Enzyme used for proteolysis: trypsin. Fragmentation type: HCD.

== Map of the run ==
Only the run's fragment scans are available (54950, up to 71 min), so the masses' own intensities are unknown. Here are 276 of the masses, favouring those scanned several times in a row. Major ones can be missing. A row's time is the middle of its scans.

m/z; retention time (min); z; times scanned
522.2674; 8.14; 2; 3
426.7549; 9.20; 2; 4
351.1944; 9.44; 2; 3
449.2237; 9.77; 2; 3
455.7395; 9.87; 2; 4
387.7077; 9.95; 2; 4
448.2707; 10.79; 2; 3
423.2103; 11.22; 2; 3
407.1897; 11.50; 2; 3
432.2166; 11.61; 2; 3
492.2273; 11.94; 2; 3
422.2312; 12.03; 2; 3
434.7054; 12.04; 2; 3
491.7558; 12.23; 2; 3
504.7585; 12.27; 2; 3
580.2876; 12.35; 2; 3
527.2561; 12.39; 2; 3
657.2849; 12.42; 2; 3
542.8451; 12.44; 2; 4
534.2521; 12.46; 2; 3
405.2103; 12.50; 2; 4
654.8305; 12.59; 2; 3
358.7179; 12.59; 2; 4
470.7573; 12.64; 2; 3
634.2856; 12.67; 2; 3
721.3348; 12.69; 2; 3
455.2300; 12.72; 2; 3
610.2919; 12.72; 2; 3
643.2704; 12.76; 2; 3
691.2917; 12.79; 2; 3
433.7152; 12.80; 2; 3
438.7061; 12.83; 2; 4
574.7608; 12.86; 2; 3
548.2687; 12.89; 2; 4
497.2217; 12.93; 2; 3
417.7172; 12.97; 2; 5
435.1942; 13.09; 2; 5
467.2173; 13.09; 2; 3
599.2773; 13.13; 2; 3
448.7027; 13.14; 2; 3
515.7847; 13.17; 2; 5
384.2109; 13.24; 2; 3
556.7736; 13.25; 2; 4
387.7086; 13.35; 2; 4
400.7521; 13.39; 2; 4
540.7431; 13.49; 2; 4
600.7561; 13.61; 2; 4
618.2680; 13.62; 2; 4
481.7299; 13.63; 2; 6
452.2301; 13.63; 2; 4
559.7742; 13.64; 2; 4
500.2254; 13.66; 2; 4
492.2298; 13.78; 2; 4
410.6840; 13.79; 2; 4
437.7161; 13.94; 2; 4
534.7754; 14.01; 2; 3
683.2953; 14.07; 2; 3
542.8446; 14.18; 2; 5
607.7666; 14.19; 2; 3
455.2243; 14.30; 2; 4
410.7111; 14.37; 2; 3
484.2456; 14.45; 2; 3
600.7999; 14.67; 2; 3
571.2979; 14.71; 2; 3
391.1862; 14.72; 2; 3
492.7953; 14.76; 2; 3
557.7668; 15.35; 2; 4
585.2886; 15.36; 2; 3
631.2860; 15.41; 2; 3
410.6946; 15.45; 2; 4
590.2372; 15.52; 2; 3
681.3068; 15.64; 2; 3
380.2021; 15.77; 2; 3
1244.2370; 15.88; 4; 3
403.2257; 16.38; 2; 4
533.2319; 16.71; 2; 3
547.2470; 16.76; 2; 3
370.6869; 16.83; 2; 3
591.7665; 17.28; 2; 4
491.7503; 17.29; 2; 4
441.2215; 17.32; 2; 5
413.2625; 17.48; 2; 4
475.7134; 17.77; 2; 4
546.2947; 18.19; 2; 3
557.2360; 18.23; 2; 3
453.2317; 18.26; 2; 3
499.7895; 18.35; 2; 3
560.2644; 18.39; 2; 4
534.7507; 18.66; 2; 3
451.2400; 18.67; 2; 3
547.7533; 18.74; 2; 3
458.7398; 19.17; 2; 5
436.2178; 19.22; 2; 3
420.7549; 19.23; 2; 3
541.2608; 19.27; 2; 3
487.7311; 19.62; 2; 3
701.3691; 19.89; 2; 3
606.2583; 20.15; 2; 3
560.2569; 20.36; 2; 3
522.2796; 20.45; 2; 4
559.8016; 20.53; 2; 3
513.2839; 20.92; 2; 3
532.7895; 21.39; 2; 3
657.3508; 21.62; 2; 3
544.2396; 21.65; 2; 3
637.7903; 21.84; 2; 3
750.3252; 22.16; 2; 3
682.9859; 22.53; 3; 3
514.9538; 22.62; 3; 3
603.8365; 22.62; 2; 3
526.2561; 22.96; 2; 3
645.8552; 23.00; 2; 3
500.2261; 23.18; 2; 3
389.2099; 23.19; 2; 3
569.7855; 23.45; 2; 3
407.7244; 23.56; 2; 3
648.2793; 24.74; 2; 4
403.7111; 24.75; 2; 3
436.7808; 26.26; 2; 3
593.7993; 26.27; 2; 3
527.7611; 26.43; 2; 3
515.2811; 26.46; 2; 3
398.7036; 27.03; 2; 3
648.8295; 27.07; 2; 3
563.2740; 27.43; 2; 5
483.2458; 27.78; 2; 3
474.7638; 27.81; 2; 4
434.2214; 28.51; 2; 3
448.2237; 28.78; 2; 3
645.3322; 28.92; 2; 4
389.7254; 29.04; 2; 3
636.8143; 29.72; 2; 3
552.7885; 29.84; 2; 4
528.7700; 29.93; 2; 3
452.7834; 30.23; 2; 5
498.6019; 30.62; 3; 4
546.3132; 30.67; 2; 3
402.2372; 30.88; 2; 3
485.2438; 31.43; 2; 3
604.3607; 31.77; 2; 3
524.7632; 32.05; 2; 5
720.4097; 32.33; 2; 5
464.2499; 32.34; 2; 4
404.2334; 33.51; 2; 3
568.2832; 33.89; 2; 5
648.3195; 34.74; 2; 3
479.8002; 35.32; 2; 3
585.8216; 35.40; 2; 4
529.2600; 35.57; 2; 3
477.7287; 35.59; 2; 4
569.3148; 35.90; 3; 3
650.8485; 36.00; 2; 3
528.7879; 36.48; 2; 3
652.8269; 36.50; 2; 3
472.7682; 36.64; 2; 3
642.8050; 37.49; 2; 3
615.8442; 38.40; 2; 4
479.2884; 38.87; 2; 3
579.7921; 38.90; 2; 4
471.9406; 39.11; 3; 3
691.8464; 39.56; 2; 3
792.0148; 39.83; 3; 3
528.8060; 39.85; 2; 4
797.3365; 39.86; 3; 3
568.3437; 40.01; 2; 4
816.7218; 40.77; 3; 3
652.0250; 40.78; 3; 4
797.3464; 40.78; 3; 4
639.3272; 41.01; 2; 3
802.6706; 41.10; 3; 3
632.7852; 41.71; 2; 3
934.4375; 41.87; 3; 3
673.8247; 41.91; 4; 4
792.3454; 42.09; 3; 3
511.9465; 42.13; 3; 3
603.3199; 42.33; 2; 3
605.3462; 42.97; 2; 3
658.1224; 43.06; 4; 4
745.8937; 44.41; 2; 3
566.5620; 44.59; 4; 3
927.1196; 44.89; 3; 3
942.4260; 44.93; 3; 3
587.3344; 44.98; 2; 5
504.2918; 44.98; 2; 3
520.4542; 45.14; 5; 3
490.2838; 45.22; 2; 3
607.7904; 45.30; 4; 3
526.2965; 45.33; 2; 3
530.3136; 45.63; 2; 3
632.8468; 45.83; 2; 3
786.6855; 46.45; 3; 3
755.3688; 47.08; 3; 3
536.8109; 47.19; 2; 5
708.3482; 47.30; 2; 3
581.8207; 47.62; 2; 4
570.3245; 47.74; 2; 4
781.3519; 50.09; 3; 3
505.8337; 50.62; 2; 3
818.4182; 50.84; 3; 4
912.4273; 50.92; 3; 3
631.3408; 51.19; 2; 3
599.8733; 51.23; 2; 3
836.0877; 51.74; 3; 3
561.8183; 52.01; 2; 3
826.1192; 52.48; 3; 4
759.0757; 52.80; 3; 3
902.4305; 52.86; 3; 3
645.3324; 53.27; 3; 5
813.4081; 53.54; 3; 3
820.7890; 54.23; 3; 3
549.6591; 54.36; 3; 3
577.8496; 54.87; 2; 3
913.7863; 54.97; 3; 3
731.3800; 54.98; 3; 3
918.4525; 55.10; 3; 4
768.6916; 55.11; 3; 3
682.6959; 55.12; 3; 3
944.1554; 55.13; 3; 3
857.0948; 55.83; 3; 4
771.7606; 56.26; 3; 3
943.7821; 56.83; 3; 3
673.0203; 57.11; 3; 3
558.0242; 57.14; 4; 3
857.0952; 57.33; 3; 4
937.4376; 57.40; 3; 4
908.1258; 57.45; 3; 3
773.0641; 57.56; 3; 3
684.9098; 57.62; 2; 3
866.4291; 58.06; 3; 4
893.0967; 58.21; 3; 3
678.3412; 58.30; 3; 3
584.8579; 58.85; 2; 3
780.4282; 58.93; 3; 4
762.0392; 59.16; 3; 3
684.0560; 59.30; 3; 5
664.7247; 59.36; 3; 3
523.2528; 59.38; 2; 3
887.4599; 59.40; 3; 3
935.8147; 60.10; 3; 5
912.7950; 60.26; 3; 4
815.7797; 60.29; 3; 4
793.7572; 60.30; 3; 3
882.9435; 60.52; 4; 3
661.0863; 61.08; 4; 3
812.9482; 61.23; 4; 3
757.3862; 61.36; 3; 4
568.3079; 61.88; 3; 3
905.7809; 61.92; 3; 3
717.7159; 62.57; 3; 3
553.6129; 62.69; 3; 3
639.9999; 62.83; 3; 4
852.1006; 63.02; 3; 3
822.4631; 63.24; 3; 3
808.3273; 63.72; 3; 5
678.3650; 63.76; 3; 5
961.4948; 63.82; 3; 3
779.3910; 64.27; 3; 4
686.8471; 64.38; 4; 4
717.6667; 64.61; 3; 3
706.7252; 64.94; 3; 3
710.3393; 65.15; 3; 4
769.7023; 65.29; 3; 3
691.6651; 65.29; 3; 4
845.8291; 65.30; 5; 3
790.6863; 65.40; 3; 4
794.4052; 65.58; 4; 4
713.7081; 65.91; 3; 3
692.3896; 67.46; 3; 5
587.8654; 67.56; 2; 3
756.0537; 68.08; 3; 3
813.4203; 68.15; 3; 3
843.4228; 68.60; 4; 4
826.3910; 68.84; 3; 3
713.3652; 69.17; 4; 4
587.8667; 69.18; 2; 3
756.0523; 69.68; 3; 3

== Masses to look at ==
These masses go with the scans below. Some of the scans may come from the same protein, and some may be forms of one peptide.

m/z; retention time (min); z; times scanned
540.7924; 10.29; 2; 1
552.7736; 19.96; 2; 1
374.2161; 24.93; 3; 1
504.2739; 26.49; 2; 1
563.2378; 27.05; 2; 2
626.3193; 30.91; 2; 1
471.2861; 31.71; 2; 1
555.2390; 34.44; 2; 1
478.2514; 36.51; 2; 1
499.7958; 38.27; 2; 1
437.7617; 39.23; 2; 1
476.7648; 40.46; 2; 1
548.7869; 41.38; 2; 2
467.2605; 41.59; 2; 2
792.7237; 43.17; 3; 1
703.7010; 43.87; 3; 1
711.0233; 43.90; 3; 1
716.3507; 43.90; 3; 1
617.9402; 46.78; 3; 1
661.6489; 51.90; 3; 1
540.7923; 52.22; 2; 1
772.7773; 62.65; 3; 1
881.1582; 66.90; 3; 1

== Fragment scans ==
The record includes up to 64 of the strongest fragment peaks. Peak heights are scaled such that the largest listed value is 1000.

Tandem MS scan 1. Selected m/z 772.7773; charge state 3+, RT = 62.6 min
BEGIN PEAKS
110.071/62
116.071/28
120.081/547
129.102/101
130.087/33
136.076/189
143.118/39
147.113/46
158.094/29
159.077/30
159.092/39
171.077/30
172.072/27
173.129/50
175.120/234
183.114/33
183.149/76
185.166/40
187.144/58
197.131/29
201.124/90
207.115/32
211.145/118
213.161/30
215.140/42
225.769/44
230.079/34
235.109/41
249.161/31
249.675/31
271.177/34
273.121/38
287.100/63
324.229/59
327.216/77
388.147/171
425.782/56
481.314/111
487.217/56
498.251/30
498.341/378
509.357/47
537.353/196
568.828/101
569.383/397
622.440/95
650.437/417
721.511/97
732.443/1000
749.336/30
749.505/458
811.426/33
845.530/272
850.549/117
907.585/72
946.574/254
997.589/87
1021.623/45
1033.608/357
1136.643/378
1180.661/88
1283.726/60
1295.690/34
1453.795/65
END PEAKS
Peak labels: {"y1 +R": 175.12, "y4 +PLI": 498.34, "y4 2+": 249.68, "y5 +A": 569.38, "y6 +Y": 732.44, "y7 +L": 845.53, "y8 +T": 946.57, "y9 +S": 1033.61, "y10 +F": 1180.66, "y11 +D": 1295.69, "b3 +ARV": 327.22, "b5 +PI": 537.35, "b6 +I": 650.44, "b7 +V": 749.51, "b8 +T": 850.55, "b8 2+": 425.78, "b9 +G": 907.59, "b10 +N": 1021.62, "b11 +D": 1136.64, "b11 2+": 568.83, "b12 +F": 1283.73, "y1-NH3": 158.09, "y2-NH3": 271.18, "y4-NH3": 481.31, "b14-H2O": 1453.80, "a5": 509.36, "a6": 622.44, "a7": 721.51, "internal TG": 159.08, "internal GN": 172.07, "internal VT-CO": 173.13, "internal VT-H2O": 183.11, "internal PI-CO": 183.15, "internal IV-CO": 185.17, "internal TL-CO": 187.14, "internal VP": 197.13, "internal VT": 201.12, "internal FS-CO": 207.12, "internal PI": 211.15, "internal IV": 213.16, "internal TL": 215.14, "internal ND": 230.08, "internal FS": 235.11, "internal TGN": 273.12, "internal GND": 287.10, "internal PII": 324.23, "internal TGND": 388.15, "immonium F": 120.08, "immonium Y": 136.08}
Sequences that fit:
#1 ARVPIIVTGNDFSTLYAPLIR, confident

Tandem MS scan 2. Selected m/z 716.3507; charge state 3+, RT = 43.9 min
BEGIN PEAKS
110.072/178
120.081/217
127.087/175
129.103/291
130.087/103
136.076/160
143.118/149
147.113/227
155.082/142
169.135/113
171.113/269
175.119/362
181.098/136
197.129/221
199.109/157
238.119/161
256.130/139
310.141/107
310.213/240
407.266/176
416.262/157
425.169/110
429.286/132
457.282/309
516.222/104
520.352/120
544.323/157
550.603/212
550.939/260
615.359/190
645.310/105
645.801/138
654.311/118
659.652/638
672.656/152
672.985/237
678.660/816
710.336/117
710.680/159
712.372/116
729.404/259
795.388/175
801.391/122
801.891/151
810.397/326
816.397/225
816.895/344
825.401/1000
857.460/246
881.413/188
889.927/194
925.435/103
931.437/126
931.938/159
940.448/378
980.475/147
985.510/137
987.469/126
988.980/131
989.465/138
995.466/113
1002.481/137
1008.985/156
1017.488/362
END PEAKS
Peak labels: {"y1 +R": 175.12, "y4 +GLA": 416.26, "y5 +Q": 544.32, "y6 +A": 615.36, "y7 +N": 729.40, "y8 +Q": 857.46, "y9 +Q": 985.51, "y15 2+": 825.40, "y16 2+ +E": 889.93, "y17 2+ +T": 940.45, "y18 2+ +P": 988.98, "y18 3+": 659.65, "y19 2+ +G": 1017.49, "y19 3+": 678.66, "b2 +IG": 171.11, "y7-NH3": 712.37, "y15-H2O 2+": 816.40, "y15-NH3 2+": 816.90, "y16-NH3 2+": 881.41, "y17-H2O 2+": 931.44, "y17-NH3 2+": 931.94, "y19-NH3 2+": 1008.99, "a2": 143.12, "prec-NH3 3+": 710.68, "internal GP-CO": 127.09, "internal GP": 155.08, "internal PT-H2O": 181.10, "internal PT": 199.11, "internal GPT-H2O": 238.12, "internal GPT": 256.13}
Sequences that fit:
#1 IGPTEPSELSIQQNAQGLAR and a calcium ion in place of two protons (+37.947 Da), position not fixed by the fragments, probable

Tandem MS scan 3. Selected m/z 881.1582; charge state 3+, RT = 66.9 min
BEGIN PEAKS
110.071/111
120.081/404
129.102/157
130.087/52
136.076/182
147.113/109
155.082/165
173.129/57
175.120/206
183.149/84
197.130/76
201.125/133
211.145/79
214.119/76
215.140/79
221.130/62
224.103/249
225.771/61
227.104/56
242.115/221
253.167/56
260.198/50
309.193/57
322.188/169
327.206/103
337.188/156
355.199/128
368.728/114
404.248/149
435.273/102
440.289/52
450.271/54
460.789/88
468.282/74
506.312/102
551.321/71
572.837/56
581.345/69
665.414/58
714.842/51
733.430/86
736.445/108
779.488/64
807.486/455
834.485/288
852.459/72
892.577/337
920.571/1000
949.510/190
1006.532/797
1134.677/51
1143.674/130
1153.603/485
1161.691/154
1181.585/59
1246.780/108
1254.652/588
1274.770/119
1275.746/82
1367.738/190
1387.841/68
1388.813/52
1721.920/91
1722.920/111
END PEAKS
Peak labels: {"y1 +R": 175.12, "y2 +F": 322.19, "y3 +I": 435.27, "y4 +A": 506.31, "y6 +NL": 733.43, "y7 +T": 834.49, "y8 +D": 949.51, "y9 +G": 1006.53, "y10 +F": 1153.60, "y11 +T": 1254.65, "y12 +L": 1367.74, "y16": 1721.92, "b7": 665.41, "b8 +A": 736.45, "b8 2+": 368.73, "b9 +A": 807.49, "b9 2+": 404.25, "b10 +L": 920.57, "b10 2+": 460.79, "b13 +PGS": 1161.69, "b13 2+": 581.35, "b14 +L": 1274.77, "b15 +L": 1387.84, "y16-H2O 2+": 852.46, "b2-NH3": 253.17, "b13-H2O": 1143.67, "b13-NH3 2+": 572.84, "a9": 779.49, "a10": 892.58, "internal PG": 155.08, "internal SL-CO": 173.13, "internal LP-CO": 183.15, "internal LT-H2O": 197.13, "internal SL": 201.13, "internal LP": 211.15, "internal AAA": 214.12, "internal LT": 215.14, "internal PGS-H2O": 224.10, "internal PGS": 242.12, "internal AAAL": 327.21, "internal LPGS": 355.20, "internal PGSLL": 468.28, "immonium F": 120.08, "y16 isotope": 1722.92}
Sequences that fit:
#1 LRPGVAAAALPGSLLTFGDTNLAIFR, probable

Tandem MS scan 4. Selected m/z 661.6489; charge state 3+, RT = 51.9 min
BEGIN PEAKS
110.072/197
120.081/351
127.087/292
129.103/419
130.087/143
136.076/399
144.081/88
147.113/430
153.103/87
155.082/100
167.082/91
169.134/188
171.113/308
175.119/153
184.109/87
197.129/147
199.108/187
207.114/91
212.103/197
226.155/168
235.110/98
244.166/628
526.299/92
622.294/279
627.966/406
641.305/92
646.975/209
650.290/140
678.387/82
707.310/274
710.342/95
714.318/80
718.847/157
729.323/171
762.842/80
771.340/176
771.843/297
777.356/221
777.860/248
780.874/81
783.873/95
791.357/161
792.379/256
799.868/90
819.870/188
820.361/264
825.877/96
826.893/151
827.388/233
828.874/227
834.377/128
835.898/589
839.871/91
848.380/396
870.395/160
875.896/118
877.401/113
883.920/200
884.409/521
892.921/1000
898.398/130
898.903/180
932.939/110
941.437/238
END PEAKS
Peak labels: {"y1 +K": 147.11, "y2 +P": 244.17, "y5 +PAN": 526.30, "y12 2+": 718.85, "y13 2+ +F": 792.38, "y14 2+ +S": 835.90, "y15 2+ +N": 892.92, "y16 3+ +P": 627.97, "b2 +TP": 199.11, "y1-H2O": 129.10, "y1-NH3": 130.09, "y2-H2O": 226.16, "y13-NH3 2+": 783.87, "y14-H2O 2+": 826.89, "y14-NH3 2+": 827.39, "y15-H2O 2+": 883.92, "y15-NH3 2+": 884.41, "y16-NH3 2+": 932.94, "a2": 171.11, "internal PN-CO": 184.11, "internal SF-CO": 207.11, "internal PN": 212.10, "internal SF": 235.11, "immonium F": 120.08}
Sequences that fit:
#1 TPNSFILQQFENPANPK with a calcium ion in place of two protons (+37.947 Da); the site is not settled, probable

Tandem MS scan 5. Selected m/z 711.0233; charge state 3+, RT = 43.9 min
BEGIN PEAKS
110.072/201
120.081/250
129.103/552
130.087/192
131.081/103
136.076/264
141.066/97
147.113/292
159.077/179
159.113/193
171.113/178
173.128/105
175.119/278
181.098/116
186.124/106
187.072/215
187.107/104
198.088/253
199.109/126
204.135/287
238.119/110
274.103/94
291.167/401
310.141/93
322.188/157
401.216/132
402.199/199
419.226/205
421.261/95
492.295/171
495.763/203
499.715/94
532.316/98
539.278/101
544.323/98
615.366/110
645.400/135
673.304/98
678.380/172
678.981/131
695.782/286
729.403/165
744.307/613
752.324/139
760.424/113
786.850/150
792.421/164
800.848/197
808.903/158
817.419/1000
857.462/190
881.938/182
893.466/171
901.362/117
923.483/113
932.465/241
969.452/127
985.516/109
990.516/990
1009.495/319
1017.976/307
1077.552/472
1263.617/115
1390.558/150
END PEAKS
Compared with scan 2, the neutral mass is about 15.98 Da lighter. The peaks in common include scan 2's b2, y1, y5, y6, y7, y8 and y9. Moved by the same mass, divided by the ion's charge: that scan's y15 2+ to 817.42, y16 2+ to 881.94, y17 2+ to 932.47, y19 2+ to 1009.50.
Peak labels: {"y1 +R": 175.12, "y5": 544.32, "y6 +A": 615.37, "y7 +N": 729.40, "y8 +Q": 857.46, "y9 +Q": 985.52, "y15 2+": 817.42, "y16 2+ +E": 881.94, "y17 2+ +T": 932.47, "y19 2+ +GP": 1009.50, "b2 +IG": 171.11, "y15-NH3 2+": 808.90}
Sequences that fit:
#1 IGPTEPSELSIQQNAQGLAR and a sodium ion in place of a proton (+21.982 Da), position not fixed by the fragments, probable

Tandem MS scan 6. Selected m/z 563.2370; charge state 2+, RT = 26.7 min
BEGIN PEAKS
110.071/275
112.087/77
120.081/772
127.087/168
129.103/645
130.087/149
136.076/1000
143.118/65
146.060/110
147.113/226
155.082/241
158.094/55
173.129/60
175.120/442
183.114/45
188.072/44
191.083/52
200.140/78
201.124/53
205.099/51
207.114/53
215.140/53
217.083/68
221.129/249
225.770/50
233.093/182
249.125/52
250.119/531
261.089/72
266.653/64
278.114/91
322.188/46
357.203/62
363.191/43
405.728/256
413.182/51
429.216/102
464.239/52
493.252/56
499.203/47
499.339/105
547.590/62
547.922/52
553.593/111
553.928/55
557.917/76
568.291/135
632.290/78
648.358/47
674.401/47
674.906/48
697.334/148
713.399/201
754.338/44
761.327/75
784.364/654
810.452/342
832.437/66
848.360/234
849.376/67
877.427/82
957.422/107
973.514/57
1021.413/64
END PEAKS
Peak labels: {"y1 +R": 175.12, "y2 +F": 322.19, "y4 +YM(+15.99)": 632.29, "y5 +E": 761.33, "y6 +S": 848.36, "b2 +NY": 278.11, "y1-NH3": 158.09, "y4-CH4SO": 568.29, "y5-CH4SO": 697.33, "y6-CH4SO": 784.36, "b2-NH3": 261.09, "a2": 250.12, "immonium R-NH3": 112.09, "immonium F": 120.08, "immonium Y": 136.08}
Sequences that fit:
#1 NYSEYM(+15.99)FR, confident

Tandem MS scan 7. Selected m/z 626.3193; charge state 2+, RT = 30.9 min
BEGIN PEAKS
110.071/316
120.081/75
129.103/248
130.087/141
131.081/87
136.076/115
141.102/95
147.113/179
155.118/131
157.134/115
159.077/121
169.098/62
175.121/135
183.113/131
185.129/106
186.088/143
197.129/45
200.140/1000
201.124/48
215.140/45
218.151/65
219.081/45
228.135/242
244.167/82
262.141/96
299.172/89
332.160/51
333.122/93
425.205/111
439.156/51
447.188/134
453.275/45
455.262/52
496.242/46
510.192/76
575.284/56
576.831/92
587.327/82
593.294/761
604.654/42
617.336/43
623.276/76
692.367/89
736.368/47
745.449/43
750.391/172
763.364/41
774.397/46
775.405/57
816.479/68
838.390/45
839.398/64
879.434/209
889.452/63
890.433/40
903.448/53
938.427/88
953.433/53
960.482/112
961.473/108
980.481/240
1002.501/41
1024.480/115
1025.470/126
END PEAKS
Peak labels: {"y1 +R": 175.12, "y5": 587.33, "y6 +Y": 750.39, "y7 +E": 879.43, "y8 +T": 980.48, "b2 +SA": 159.08, "a2": 131.08, "a3": 244.17, "immonium Y": 136.08}
Sequences that fit:
#1 SALTEYNQLGR, confident
Further peaks fit a co-eluting peptide: NIANM(+15.99)VPAYDK/2 at m/z 626.30, with y1 147.11, b2 228.14, y2 262.14, b3 299.17, y3 425.21, y4 496.24, y5 593.29, y6 692.37, y7 839.40, y9 1024.48

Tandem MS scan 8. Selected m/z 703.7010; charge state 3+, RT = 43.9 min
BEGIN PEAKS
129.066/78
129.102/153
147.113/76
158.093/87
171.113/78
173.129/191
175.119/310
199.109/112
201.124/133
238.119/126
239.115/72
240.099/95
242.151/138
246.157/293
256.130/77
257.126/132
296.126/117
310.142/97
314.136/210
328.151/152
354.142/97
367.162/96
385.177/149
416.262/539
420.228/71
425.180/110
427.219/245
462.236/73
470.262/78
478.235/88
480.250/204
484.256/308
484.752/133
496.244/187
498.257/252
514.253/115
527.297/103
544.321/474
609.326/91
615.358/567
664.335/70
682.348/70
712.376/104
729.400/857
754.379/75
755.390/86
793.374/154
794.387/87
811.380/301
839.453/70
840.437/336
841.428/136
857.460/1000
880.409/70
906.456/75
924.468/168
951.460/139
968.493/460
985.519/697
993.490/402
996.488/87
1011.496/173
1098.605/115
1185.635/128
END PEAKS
Compared with scan 5, the neutral mass is about 21.97 Da lighter. Shared peaks include scan 5's b2, y1, y5, y6, y7, y8 and y9.
Peak labels: {"y1 +R": 175.12, "y2 +A": 246.16, "y4 +GL": 416.26, "y5 +Q": 544.32, "y6 +A": 615.36, "y7 +N": 729.40, "y8 +Q": 857.46, "y9 +Q": 985.52, "y10 +I": 1098.61, "y11 +S": 1185.64, "b2 +IG": 171.11, "b5 +PTE": 498.26, "b7 +PS": 682.35, "b8 +E": 811.38, "b9 +L": 924.47, "b10 +S": 1011.50, "y1-NH3": 158.09, "y5-NH3": 527.30, "y7-NH3": 712.38, "y8-NH3": 840.44, "y9-NH3": 968.49, "y9-NH3 2+": 484.75, "b5-H2O": 480.25, "b7-H2O": 664.34, "b8-H2O": 793.37, "b9-H2O": 906.46, "b10-H2O": 993.49, "a5": 470.26, "internal LS-CO": 173.13, "internal PT": 199.11, "internal LS": 201.12, "internal GPT-H2O": 238.12, "internal IQ": 242.15, "internal GPT": 256.13, "internal QQ": 257.13, "internal EPS-H2O": 296.13, "internal PTE-H2O": 310.14, "internal EPS": 314.14, "internal PTE": 328.15, "internal PSEL": 427.22, "internal PSELS": 514.25}
Sequences that fit:
#1 IGPTEPSELSIQQNAQGLAR, confident

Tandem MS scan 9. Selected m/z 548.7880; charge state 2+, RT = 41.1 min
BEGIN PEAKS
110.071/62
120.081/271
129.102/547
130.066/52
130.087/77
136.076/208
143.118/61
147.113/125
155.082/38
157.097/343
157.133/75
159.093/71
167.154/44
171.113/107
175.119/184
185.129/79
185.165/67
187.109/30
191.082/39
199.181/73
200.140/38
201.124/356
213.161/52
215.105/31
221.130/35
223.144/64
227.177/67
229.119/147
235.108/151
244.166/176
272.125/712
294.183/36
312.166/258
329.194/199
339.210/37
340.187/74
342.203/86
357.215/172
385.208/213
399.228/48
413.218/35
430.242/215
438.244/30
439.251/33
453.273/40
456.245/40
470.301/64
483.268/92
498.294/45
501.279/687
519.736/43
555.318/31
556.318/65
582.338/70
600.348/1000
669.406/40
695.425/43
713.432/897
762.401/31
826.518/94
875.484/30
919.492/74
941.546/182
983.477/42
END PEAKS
Peak labels: {"y1 +K": 147.11, "y2 +F": 294.18, "y9": 983.48, "b2 +IG": 171.11, "y1-H2O": 129.10, "y1-NH3": 130.09, "y9-CH4SO": 919.49, "a2": 143.12, "immonium F": 120.08}
Sequences that fit:
#1 IGASM(+15.99)LDVFK, probable
Further peaks fit a co-eluting peptide: GVDILVATPGR/2 at m/z 549.32, with b2 157.10, y1 175.12, b3 272.13, y3 329.19, b4 385.21, y4 430.24, b5 498.29, y5 501.28, y6 600.35, y7 713.43, y8 826.52, y9 941.55

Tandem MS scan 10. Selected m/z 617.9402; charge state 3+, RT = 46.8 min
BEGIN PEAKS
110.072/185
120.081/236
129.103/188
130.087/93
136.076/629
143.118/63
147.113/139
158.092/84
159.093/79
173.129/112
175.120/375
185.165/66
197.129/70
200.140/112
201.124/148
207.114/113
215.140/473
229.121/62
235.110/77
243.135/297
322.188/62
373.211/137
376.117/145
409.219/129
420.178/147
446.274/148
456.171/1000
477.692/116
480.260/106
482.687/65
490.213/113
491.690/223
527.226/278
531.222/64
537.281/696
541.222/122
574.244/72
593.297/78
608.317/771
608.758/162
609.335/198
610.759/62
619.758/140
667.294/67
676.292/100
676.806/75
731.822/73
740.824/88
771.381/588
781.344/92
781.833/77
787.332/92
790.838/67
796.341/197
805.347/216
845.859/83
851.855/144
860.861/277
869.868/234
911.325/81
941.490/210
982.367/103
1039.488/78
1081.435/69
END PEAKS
Peak labels: {"y1 +R": 175.12, "y2 +F": 322.19, "y3 +S": 409.22, "y4 +A": 480.26, "y5 +G": 537.28, "y6 +A": 608.32, "y7 +Y": 771.38, "y9 +AV": 941.49, "y12 2+ +GSD(+37.95)": 619.76, "y13 2+ +L": 676.29, "y14 2+ +E": 740.82, "y15 2+ +E": 805.35, "y16 2+ +E": 869.87, "b2 +IE": 243.14, "b8": 911.33, "b9 +A": 982.37, "b10 +V": 1081.44, "y1-NH3": 158.09, "y12-H2O 2+": 610.76, "y13-H2O 2+": 667.29, "y14-H2O 2+": 731.82, "y15-H2O 2+": 796.34, "y16-H2O 2+": 860.86, "a2": 215.14, "internal YA-CO": 207.11, "internal YA": 235.11, "immonium F": 120.08, "immonium Y": 136.08}
Sequences that fit:
#1 IEEELGSDAVYAGASFR with a calcium ion in place of two protons (+37.947 Da); the site is not settled, probable

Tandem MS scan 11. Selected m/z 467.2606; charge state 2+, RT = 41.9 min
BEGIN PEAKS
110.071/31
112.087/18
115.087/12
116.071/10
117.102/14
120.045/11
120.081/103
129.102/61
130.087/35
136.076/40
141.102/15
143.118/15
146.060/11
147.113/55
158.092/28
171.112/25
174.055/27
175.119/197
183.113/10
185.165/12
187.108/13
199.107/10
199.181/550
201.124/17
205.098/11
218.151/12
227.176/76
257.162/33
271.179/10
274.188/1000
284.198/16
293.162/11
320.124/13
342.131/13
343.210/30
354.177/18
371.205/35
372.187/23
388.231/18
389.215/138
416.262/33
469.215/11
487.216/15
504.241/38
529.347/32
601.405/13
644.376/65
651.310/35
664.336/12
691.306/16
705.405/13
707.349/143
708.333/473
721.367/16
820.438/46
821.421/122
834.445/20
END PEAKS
Peak labels: {"y1 +R": 175.12, "y2 +V": 274.19, "y3 +N": 388.23, "y6 +GFD": 707.35, "y6 2+": 354.18, "y7 +I": 820.44, "b2 +II": 227.18, "b3 +G": 284.20, "y1-NH3": 158.09, "y2-NH3": 257.16, "y3-NH3": 371.21, "a2": 199.18, "internal IG-CO": 143.12, "internal IG": 171.11, "internal GF": 205.10, "internal GFD": 320.12, "immonium R-NH3": 112.09, "immonium F": 120.08}
Sequences that fit:
#1 IIGFDNVR, confident

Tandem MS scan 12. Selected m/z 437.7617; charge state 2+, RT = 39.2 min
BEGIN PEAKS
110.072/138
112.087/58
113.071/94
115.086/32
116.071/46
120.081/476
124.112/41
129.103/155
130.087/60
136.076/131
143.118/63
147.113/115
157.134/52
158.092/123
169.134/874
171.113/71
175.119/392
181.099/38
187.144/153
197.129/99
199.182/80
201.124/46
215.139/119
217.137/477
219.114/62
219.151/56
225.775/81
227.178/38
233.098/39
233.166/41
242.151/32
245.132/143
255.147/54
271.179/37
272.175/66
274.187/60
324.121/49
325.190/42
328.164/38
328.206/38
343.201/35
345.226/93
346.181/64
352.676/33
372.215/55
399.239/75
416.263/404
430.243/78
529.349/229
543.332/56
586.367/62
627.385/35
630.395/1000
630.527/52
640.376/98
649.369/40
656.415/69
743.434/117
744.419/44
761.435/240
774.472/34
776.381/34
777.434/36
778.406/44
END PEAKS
Peak labels: {"y1 +R": 175.12, "y3 +GL": 345.23, "y4 +A": 416.26, "y5 +L": 529.35, "y6 +T": 630.40, "y7 +M": 761.44, "b2 +LM": 245.13, "b3 +T": 346.18, "y1-NH3": 158.09, "y2-NH3": 271.18, "y4-NH3": 399.24, "y7-H2O 2+": 372.22, "a2": 217.14, "internal GL-CO": 143.12, "internal GL": 171.11, "internal TL-CO": 187.14, "internal TL-H2O": 197.13, "internal TL": 215.14, "internal MT": 233.10, "internal LAG": 242.15, "internal TLAG": 343.20, "immonium R-NH3": 112.09}
Sequences that fit:
#1 LMTLAGLR, confident

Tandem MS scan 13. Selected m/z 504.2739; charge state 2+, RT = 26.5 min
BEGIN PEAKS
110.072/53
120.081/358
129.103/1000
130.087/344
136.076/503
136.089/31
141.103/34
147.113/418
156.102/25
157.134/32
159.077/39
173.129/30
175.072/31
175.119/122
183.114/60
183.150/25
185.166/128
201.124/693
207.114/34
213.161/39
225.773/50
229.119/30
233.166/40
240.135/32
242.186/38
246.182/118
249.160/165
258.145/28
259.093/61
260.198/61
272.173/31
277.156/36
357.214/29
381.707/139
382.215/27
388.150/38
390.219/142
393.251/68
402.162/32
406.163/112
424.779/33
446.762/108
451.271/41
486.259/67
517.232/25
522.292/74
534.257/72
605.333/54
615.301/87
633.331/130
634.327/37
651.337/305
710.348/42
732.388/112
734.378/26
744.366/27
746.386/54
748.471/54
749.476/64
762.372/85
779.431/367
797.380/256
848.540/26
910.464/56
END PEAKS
Peak labels: {"y1 +K": 147.11, "y2 +V": 246.18, "y3 +F": 393.25, "y4 +E": 522.29, "y5 +E": 651.34, "y6 +K": 779.43, "y6 2+": 390.22, "y7 2+ +L": 446.76, "b2 +DL": 229.12, "b3 +K": 357.21, "b4 +E": 486.26, "b5 +E": 615.30, "b6 +F": 762.37, "y1-H2O": 129.10, "y1-NH3": 130.09, "y5-H2O": 633.33, "y6-NH3 2+": 381.71, "b6-H2O": 744.37, "a2": 201.12, "a6": 734.38, "internal KE-H2O": 240.14, "internal LK": 242.19, "internal KE": 258.15, "internal EE": 259.09, "internal EEF-H2O": 388.15, "internal EEF": 406.16, "internal KEEF": 534.26, "immonium F": 120.08}
Sequences that fit:
#1 DLKEEFVK, confident

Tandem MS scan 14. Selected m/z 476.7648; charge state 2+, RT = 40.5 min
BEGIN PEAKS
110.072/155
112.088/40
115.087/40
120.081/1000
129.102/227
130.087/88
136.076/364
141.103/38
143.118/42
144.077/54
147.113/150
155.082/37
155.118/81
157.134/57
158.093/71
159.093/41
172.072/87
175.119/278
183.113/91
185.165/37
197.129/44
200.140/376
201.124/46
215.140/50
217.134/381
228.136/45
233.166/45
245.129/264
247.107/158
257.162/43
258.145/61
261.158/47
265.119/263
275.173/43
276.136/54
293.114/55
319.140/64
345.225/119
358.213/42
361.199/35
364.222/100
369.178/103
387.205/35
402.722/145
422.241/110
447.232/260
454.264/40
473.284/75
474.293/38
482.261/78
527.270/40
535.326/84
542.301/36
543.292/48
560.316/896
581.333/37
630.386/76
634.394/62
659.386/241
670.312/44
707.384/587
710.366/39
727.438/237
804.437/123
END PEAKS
Peak labels: {"y1 +K": 147.11, "y2 +Q": 275.17, "y3 +F": 422.24, "y4 +I": 535.33, "y5 +V": 634.39, "b2 +NG": 172.07, "b3 +F": 319.14, "y1-H2O": 129.10, "y1-NH3": 130.09, "y2-H2O": 257.16, "y2-NH3": 258.15, "a2": 144.08, "immonium F": 120.08}
Sequences that fit:
#1 NGFVIFQK, confident
Further peaks fit a co-eluting peptide: FPFLANSR/2 at m/z 476.25, with y1 175.12, b2 245.13, y4 447.23, y5 560.32, y6 707.38, y7 804.44

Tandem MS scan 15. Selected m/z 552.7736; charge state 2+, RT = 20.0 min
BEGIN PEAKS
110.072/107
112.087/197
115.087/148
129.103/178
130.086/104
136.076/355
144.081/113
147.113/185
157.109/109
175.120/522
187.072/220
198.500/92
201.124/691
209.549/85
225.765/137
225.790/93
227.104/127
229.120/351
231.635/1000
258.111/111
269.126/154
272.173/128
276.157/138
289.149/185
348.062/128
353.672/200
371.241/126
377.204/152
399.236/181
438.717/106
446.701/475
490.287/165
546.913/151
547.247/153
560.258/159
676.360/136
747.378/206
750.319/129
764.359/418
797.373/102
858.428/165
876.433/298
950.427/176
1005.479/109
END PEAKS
Peak labels: {"y1 +K": 147.11, "y2 +E": 276.16, "y3 +T": 377.20, "y4 +L": 490.29, "y6 +GE": 676.36, "y7 +A": 747.38, "y8 +E": 876.43, "y8 2+": 438.72, "y9 +E": 1005.48, "b2 +VE": 229.12, "y1-H2O": 129.10, "y1-NH3": 130.09, "y8-H2O": 858.43, "a2": 201.12, "internal EAG": 258.11}
Sequences that fit:
#1 VEEAGELTEK, confident

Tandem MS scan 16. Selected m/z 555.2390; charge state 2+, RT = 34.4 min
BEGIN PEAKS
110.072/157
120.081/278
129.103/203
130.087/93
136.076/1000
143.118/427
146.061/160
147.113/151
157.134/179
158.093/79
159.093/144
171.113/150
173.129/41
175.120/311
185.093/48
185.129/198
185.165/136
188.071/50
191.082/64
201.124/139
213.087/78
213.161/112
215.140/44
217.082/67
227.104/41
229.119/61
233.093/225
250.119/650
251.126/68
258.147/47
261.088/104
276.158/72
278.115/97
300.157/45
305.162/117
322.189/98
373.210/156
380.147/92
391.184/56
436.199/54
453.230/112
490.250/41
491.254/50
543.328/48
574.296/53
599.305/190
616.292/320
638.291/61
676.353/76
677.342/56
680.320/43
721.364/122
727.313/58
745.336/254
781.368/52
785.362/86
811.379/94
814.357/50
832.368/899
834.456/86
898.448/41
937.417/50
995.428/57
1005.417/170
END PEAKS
Compared with scan 6, this peptide measures about 16.00 Da lighter. Recurring here: scan 6's b2, y1 and y2. Shifted by that mass: scan 6's y4 to 616.29, y5 to 745.34, y6 to 832.37.
Peak labels: {"y1 +R": 175.12, "y2 +F": 322.19, "y3 +M": 453.23, "y4 +Y": 616.29, "y5 +E": 745.34, "y6 +S": 832.37, "y7 +Y": 995.43, "b2 +NY": 278.12, "y1-NH3": 158.09, "y2-NH3": 305.16, "y3-NH3": 436.20, "y6-H2O": 814.36, "b2-NH3": 261.09, "a2": 250.12, "internal SE": 217.08, "internal YSE": 380.15, "immonium F": 120.08, "immonium Y": 136.08}
Sequences that fit:
#1 NYSEYMFR, confident

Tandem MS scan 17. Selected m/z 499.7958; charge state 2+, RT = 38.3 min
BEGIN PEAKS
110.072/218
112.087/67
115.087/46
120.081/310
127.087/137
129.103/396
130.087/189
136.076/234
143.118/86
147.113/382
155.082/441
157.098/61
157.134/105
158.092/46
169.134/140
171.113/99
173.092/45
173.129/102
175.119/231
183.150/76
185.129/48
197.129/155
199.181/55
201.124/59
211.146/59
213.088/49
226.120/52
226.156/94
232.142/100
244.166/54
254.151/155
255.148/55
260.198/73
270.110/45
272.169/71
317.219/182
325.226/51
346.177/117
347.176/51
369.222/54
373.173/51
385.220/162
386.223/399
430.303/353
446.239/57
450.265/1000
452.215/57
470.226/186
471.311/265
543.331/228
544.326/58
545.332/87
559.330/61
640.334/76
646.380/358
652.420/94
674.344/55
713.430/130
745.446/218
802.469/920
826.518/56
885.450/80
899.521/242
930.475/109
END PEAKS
Peak labels: {"y1 +K": 147.11, "y2 +L": 260.20, "y3 +G": 317.22, "y4 +I": 430.30, "y5 +D": 545.33, "y6 +T": 646.38, "y7 +V": 745.45, "y8 +G": 802.47, "y9 +P": 899.52, "y9 2+": 450.27, "b2 +VP": 197.13, "b3 +G": 254.15, "y1-H2O": 129.10, "y1-NH3": 130.09, "a2": 169.13, "a3": 226.16, "internal PG-CO": 127.09, "internal IG-CO": 143.12, "internal PG": 155.08, "internal GV": 157.10, "internal IG": 171.11, "internal VT-CO": 173.13, "internal VT": 201.12, "internal GVTD": 373.17, "internal PGVTD": 470.23}
Sequences that fit:
#1 VPGVTDIGLK, probable

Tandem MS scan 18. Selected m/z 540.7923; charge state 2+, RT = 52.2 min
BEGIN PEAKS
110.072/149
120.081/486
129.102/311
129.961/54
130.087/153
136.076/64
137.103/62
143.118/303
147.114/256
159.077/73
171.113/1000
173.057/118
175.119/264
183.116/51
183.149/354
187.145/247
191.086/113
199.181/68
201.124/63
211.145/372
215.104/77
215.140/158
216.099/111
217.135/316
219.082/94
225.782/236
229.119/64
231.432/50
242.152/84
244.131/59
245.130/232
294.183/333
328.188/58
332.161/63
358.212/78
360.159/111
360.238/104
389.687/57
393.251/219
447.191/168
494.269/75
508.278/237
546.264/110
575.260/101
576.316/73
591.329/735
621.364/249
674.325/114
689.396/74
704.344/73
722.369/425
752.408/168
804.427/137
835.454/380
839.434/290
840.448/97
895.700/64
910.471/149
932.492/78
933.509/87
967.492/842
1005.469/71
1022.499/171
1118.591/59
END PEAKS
Relative to scan 9, the neutral mass is about 15.99 Da lighter. The peaks in common include scan 9's b2, y1 and y2. Shifted by that mass: that scan's y9 to 967.49.
Peak labels: {"y1 +K": 147.11, "y2 +F": 294.18, "y3 +V": 393.25, "y4 +D": 508.28, "y5 +L": 621.36, "y6 +M": 752.41, "y7 +S": 839.43, "y8 +A": 910.47, "y9 +G": 967.49, "b2 +IG": 171.11, "b3 +A": 242.15, "y1-H2O": 129.10, "y1-NH3": 130.09, "a2": 143.12, "internal GAS": 216.10, "internal LDV": 328.19, "internal MLD": 360.16, "internal SMLD": 447.19, "immonium F": 120.08}
Sequences that fit:
#1 IGASMLDVFK, confident

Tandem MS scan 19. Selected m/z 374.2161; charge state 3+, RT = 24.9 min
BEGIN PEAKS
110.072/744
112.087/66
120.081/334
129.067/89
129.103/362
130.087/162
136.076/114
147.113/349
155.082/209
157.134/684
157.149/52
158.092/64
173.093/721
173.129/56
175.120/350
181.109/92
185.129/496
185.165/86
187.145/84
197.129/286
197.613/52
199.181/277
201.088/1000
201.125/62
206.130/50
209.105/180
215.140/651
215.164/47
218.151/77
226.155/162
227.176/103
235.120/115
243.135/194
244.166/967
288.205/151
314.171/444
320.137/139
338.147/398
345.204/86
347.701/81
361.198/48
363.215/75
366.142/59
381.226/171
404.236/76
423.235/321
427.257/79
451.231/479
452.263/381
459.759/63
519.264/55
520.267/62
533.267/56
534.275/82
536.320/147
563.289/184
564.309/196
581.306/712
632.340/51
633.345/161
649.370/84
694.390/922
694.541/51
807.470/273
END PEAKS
Peak labels: {"y1 +K": 147.11, "y2 +P": 244.17, "y3 +H": 381.23, "y4 +A": 452.26, "y5 +E": 581.31, "y6 +L": 694.39, "y6 2+": 347.70, "y7 +I": 807.47, "y7 2+": 404.24, "b2 +IA": 185.13, "b3 +E": 314.17, "b4 +I": 427.26, "y1-H2O": 129.10, "y1-NH3": 130.09, "y2-H2O": 226.16, "y3-H2O": 363.22, "y5-H2O": 563.29, "y8-H2O 2+": 459.76, "a2": 157.13, "internal AE-CO": 173.09, "internal AH-CO": 181.11, "internal IL-CO": 199.18, "internal AE": 201.09, "internal AH": 209.11, "internal EI-CO": 215.14, "internal IL": 227.18, "internal HP": 235.12, "internal EI": 243.14, "internal EAH-H2O": 320.14, "internal EAH": 338.15, "internal LEAH": 451.23, "immonium H": 110.07}
Sequences that fit:
#1 IAEILEAHPK, confident

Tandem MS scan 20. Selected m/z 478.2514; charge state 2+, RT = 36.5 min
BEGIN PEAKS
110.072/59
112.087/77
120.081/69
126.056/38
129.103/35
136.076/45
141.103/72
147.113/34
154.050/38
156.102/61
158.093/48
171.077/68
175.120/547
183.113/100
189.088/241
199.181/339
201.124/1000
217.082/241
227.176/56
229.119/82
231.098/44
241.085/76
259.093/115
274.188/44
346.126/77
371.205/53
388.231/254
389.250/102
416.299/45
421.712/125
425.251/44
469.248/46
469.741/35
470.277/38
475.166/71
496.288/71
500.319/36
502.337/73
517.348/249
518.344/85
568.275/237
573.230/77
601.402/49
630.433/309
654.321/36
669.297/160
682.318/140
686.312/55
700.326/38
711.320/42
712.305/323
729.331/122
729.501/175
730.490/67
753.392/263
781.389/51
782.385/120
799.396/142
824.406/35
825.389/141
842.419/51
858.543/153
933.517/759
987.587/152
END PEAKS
Relative to scan 11, this peptide measures about 21.98 Da heavier. The peaks in common include scan 11's b2, y1, y2 and y3. Shifted by that mass: scan 11's y6 to 729.33, y7 to 842.42.
Peak labels: {"y1 +R": 175.12, "y2 +V": 274.19, "y3 +N": 388.23, "y6 +GFD(+21.98)": 729.33, "y7 +I": 842.42, "y7 2+": 421.71, "b2 +II": 227.18, "b5 +GFD(+21.98)": 568.28, "b6 +N": 682.32, "b7 +V": 781.39, "y1-NH3": 158.09, "y3-NH3": 371.21, "y6-H2O": 711.32, "y6-NH3": 712.31, "y7-H2O": 824.41, "y7-NH3": 825.39, "a2": 199.18, "a6": 654.32, "a7": 753.39, "prec-H2O 2+": 469.25, "prec-NH3 2+": 469.74, "immonium R-NH3": 112.09, "immonium F": 120.08}
Sequences that fit:
#1 IIGFDNVR, carrying a sodium ion in place of a proton (+21.982 Da) at an undetermined site, probable

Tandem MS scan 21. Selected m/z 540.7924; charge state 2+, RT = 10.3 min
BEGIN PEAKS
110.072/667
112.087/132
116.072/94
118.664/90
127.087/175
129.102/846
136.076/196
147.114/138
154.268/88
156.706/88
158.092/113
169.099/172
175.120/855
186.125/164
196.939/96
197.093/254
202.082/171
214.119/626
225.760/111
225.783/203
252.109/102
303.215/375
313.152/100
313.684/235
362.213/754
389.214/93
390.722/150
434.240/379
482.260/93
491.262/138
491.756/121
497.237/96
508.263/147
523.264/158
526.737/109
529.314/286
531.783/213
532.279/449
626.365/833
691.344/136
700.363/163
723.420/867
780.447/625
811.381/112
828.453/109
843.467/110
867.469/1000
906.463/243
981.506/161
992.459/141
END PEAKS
Peak labels: {"y1 +R": 175.12, "y2 +K": 303.22, "y4 +PE": 529.31, "y5 +P": 626.37, "y5 2+": 313.68, "y6 +P": 723.42, "y6 2+": 362.21, "y7 +G": 780.45, "y7 2+": 390.72, "y8 +S": 867.47, "y8 2+": 434.24, "y9 +N": 981.51, "y9 2+": 491.26, "b2 +VN": 214.12, "b9": 906.46, "y1-NH3": 158.09, "y9-H2O 2+": 482.26, "b2-NH3": 197.09, "a2": 186.13, "prec-H2O 2+": 531.78, "prec-NH3 2+": 532.28, "internal NS": 202.08, "immonium R-NH3": 112.09}
Sequences that fit:
#1 VNSGPPPEKR, confident

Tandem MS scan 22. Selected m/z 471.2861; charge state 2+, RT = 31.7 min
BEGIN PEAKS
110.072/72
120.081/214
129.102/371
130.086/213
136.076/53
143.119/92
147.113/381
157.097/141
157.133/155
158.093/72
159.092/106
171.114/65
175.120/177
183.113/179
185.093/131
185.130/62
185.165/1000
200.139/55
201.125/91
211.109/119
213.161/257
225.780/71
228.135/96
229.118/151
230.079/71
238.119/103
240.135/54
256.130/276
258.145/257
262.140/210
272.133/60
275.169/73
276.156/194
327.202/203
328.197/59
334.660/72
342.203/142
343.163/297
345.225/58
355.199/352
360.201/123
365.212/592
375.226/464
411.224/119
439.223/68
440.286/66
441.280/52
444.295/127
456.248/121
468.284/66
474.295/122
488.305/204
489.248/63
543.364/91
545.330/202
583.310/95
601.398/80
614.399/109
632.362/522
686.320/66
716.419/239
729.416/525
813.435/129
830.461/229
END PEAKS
Peak labels: {"y1 +K": 147.11, "y2 +D": 262.14, "y3 +L": 375.23, "y4 +V": 474.30, "y5 +A": 545.33, "y6 +S": 632.36, "y7 +P": 729.42, "y7 2+": 365.21, "b2 +LV": 213.16, "b5 +PSA": 468.28, "y1-H2O": 129.10, "y1-NH3": 130.09, "a2": 185.17, "a5": 440.29, "internal AV-CO": 143.12, "internal PS-CO": 157.10, "internal AV": 171.11, "internal PS": 185.09, "internal LD-CO": 201.13, "internal LD": 229.12, "internal PSA-H2O": 238.12, "internal SAV-H2O": 240.14, "internal PSA": 256.13, "internal SAV": 258.15, "internal VPSA": 355.20, "internal PSAVLD": 583.31}
Sequences that fit:
#1 LVPSAVLDK, confident

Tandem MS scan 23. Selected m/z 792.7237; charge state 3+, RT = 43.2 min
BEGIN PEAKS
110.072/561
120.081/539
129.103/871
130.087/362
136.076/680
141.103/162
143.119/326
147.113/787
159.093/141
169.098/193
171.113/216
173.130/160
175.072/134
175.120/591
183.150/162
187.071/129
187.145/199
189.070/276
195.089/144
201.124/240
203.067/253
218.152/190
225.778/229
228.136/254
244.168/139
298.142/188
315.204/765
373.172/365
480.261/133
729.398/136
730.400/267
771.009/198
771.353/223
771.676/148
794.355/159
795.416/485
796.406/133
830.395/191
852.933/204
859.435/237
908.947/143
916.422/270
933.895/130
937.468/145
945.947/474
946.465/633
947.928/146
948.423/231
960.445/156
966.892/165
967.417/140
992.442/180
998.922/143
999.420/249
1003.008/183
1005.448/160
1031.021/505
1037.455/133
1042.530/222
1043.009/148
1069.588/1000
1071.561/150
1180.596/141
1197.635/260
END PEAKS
Peak labels: {"y1 +R": 175.12, "y4 +ASF": 480.26, "y6 +HL": 730.40, "y7 +E": 859.44, "y9 +PI": 1069.59, "y10 +Q": 1197.64, "y14 2+": 795.42, "y15 2+ +D": 852.93, "y17 2+ +GE": 945.95, "y19 2+ +GL": 1031.02, "b2 +DS": 203.07, "b4 +IG": 373.17, "y10-NH3": 1180.60, "y16-NH3 2+": 908.95, "b3-H2O": 298.14, "a2": 175.07, "internal GLG": 228.14, "immonium H": 110.07, "immonium F": 120.08}
Sequences that fit:
#1 DSIGLGEDGPTHQPIEHLASFR, confident

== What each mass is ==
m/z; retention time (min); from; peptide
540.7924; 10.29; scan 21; VNSGPPPEKR
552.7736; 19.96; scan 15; VEEAGELTEK
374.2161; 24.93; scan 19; IAEILEAHPK
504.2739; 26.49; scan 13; DLKEEFVK
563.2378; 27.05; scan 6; NYSEYM(+15.99)FR
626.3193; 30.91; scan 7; SALTEYNQLGR
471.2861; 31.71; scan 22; LVPSAVLDK
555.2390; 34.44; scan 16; NYSEYMFR
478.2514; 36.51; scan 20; IIGFDNVR with a sodium ion in place of a proton (+21.982 Da); the site is not settled
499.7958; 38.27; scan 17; VPGVTDIGLK
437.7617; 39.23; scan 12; LMTLAGLR
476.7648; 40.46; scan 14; NGFVIFQK
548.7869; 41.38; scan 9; IGASM(+15.99)LDVFK
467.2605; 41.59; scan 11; IIGFDNVR
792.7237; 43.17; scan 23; DSIGLGEDGPTHQPIEHLASFR
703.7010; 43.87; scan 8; IGPTEPSELSIQQNAQGLAR
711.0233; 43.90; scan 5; IGPTEPSELSIQQNAQGLAR and a sodium ion in place of a proton (+21.982 Da), position not fixed by the fragments
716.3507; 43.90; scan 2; IGPTEPSELSIQQNAQGLAR + a calcium ion in place of two protons (+37.947 Da) (site open)
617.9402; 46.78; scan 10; IEEELGSDAVYAGASFR and a calcium ion in place of two protons (+37.947 Da), position not fixed by the fragments
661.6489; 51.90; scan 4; TPNSFILQQFENPANPK with a calcium ion in place of two protons (+37.947 Da) (unlocalised)
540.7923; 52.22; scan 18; IGASMLDVFK
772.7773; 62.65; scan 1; ARVPIIVTGNDFSTLYAPLIR
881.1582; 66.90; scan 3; LRPGVAAAALPGSLLTFGDTNLAIFR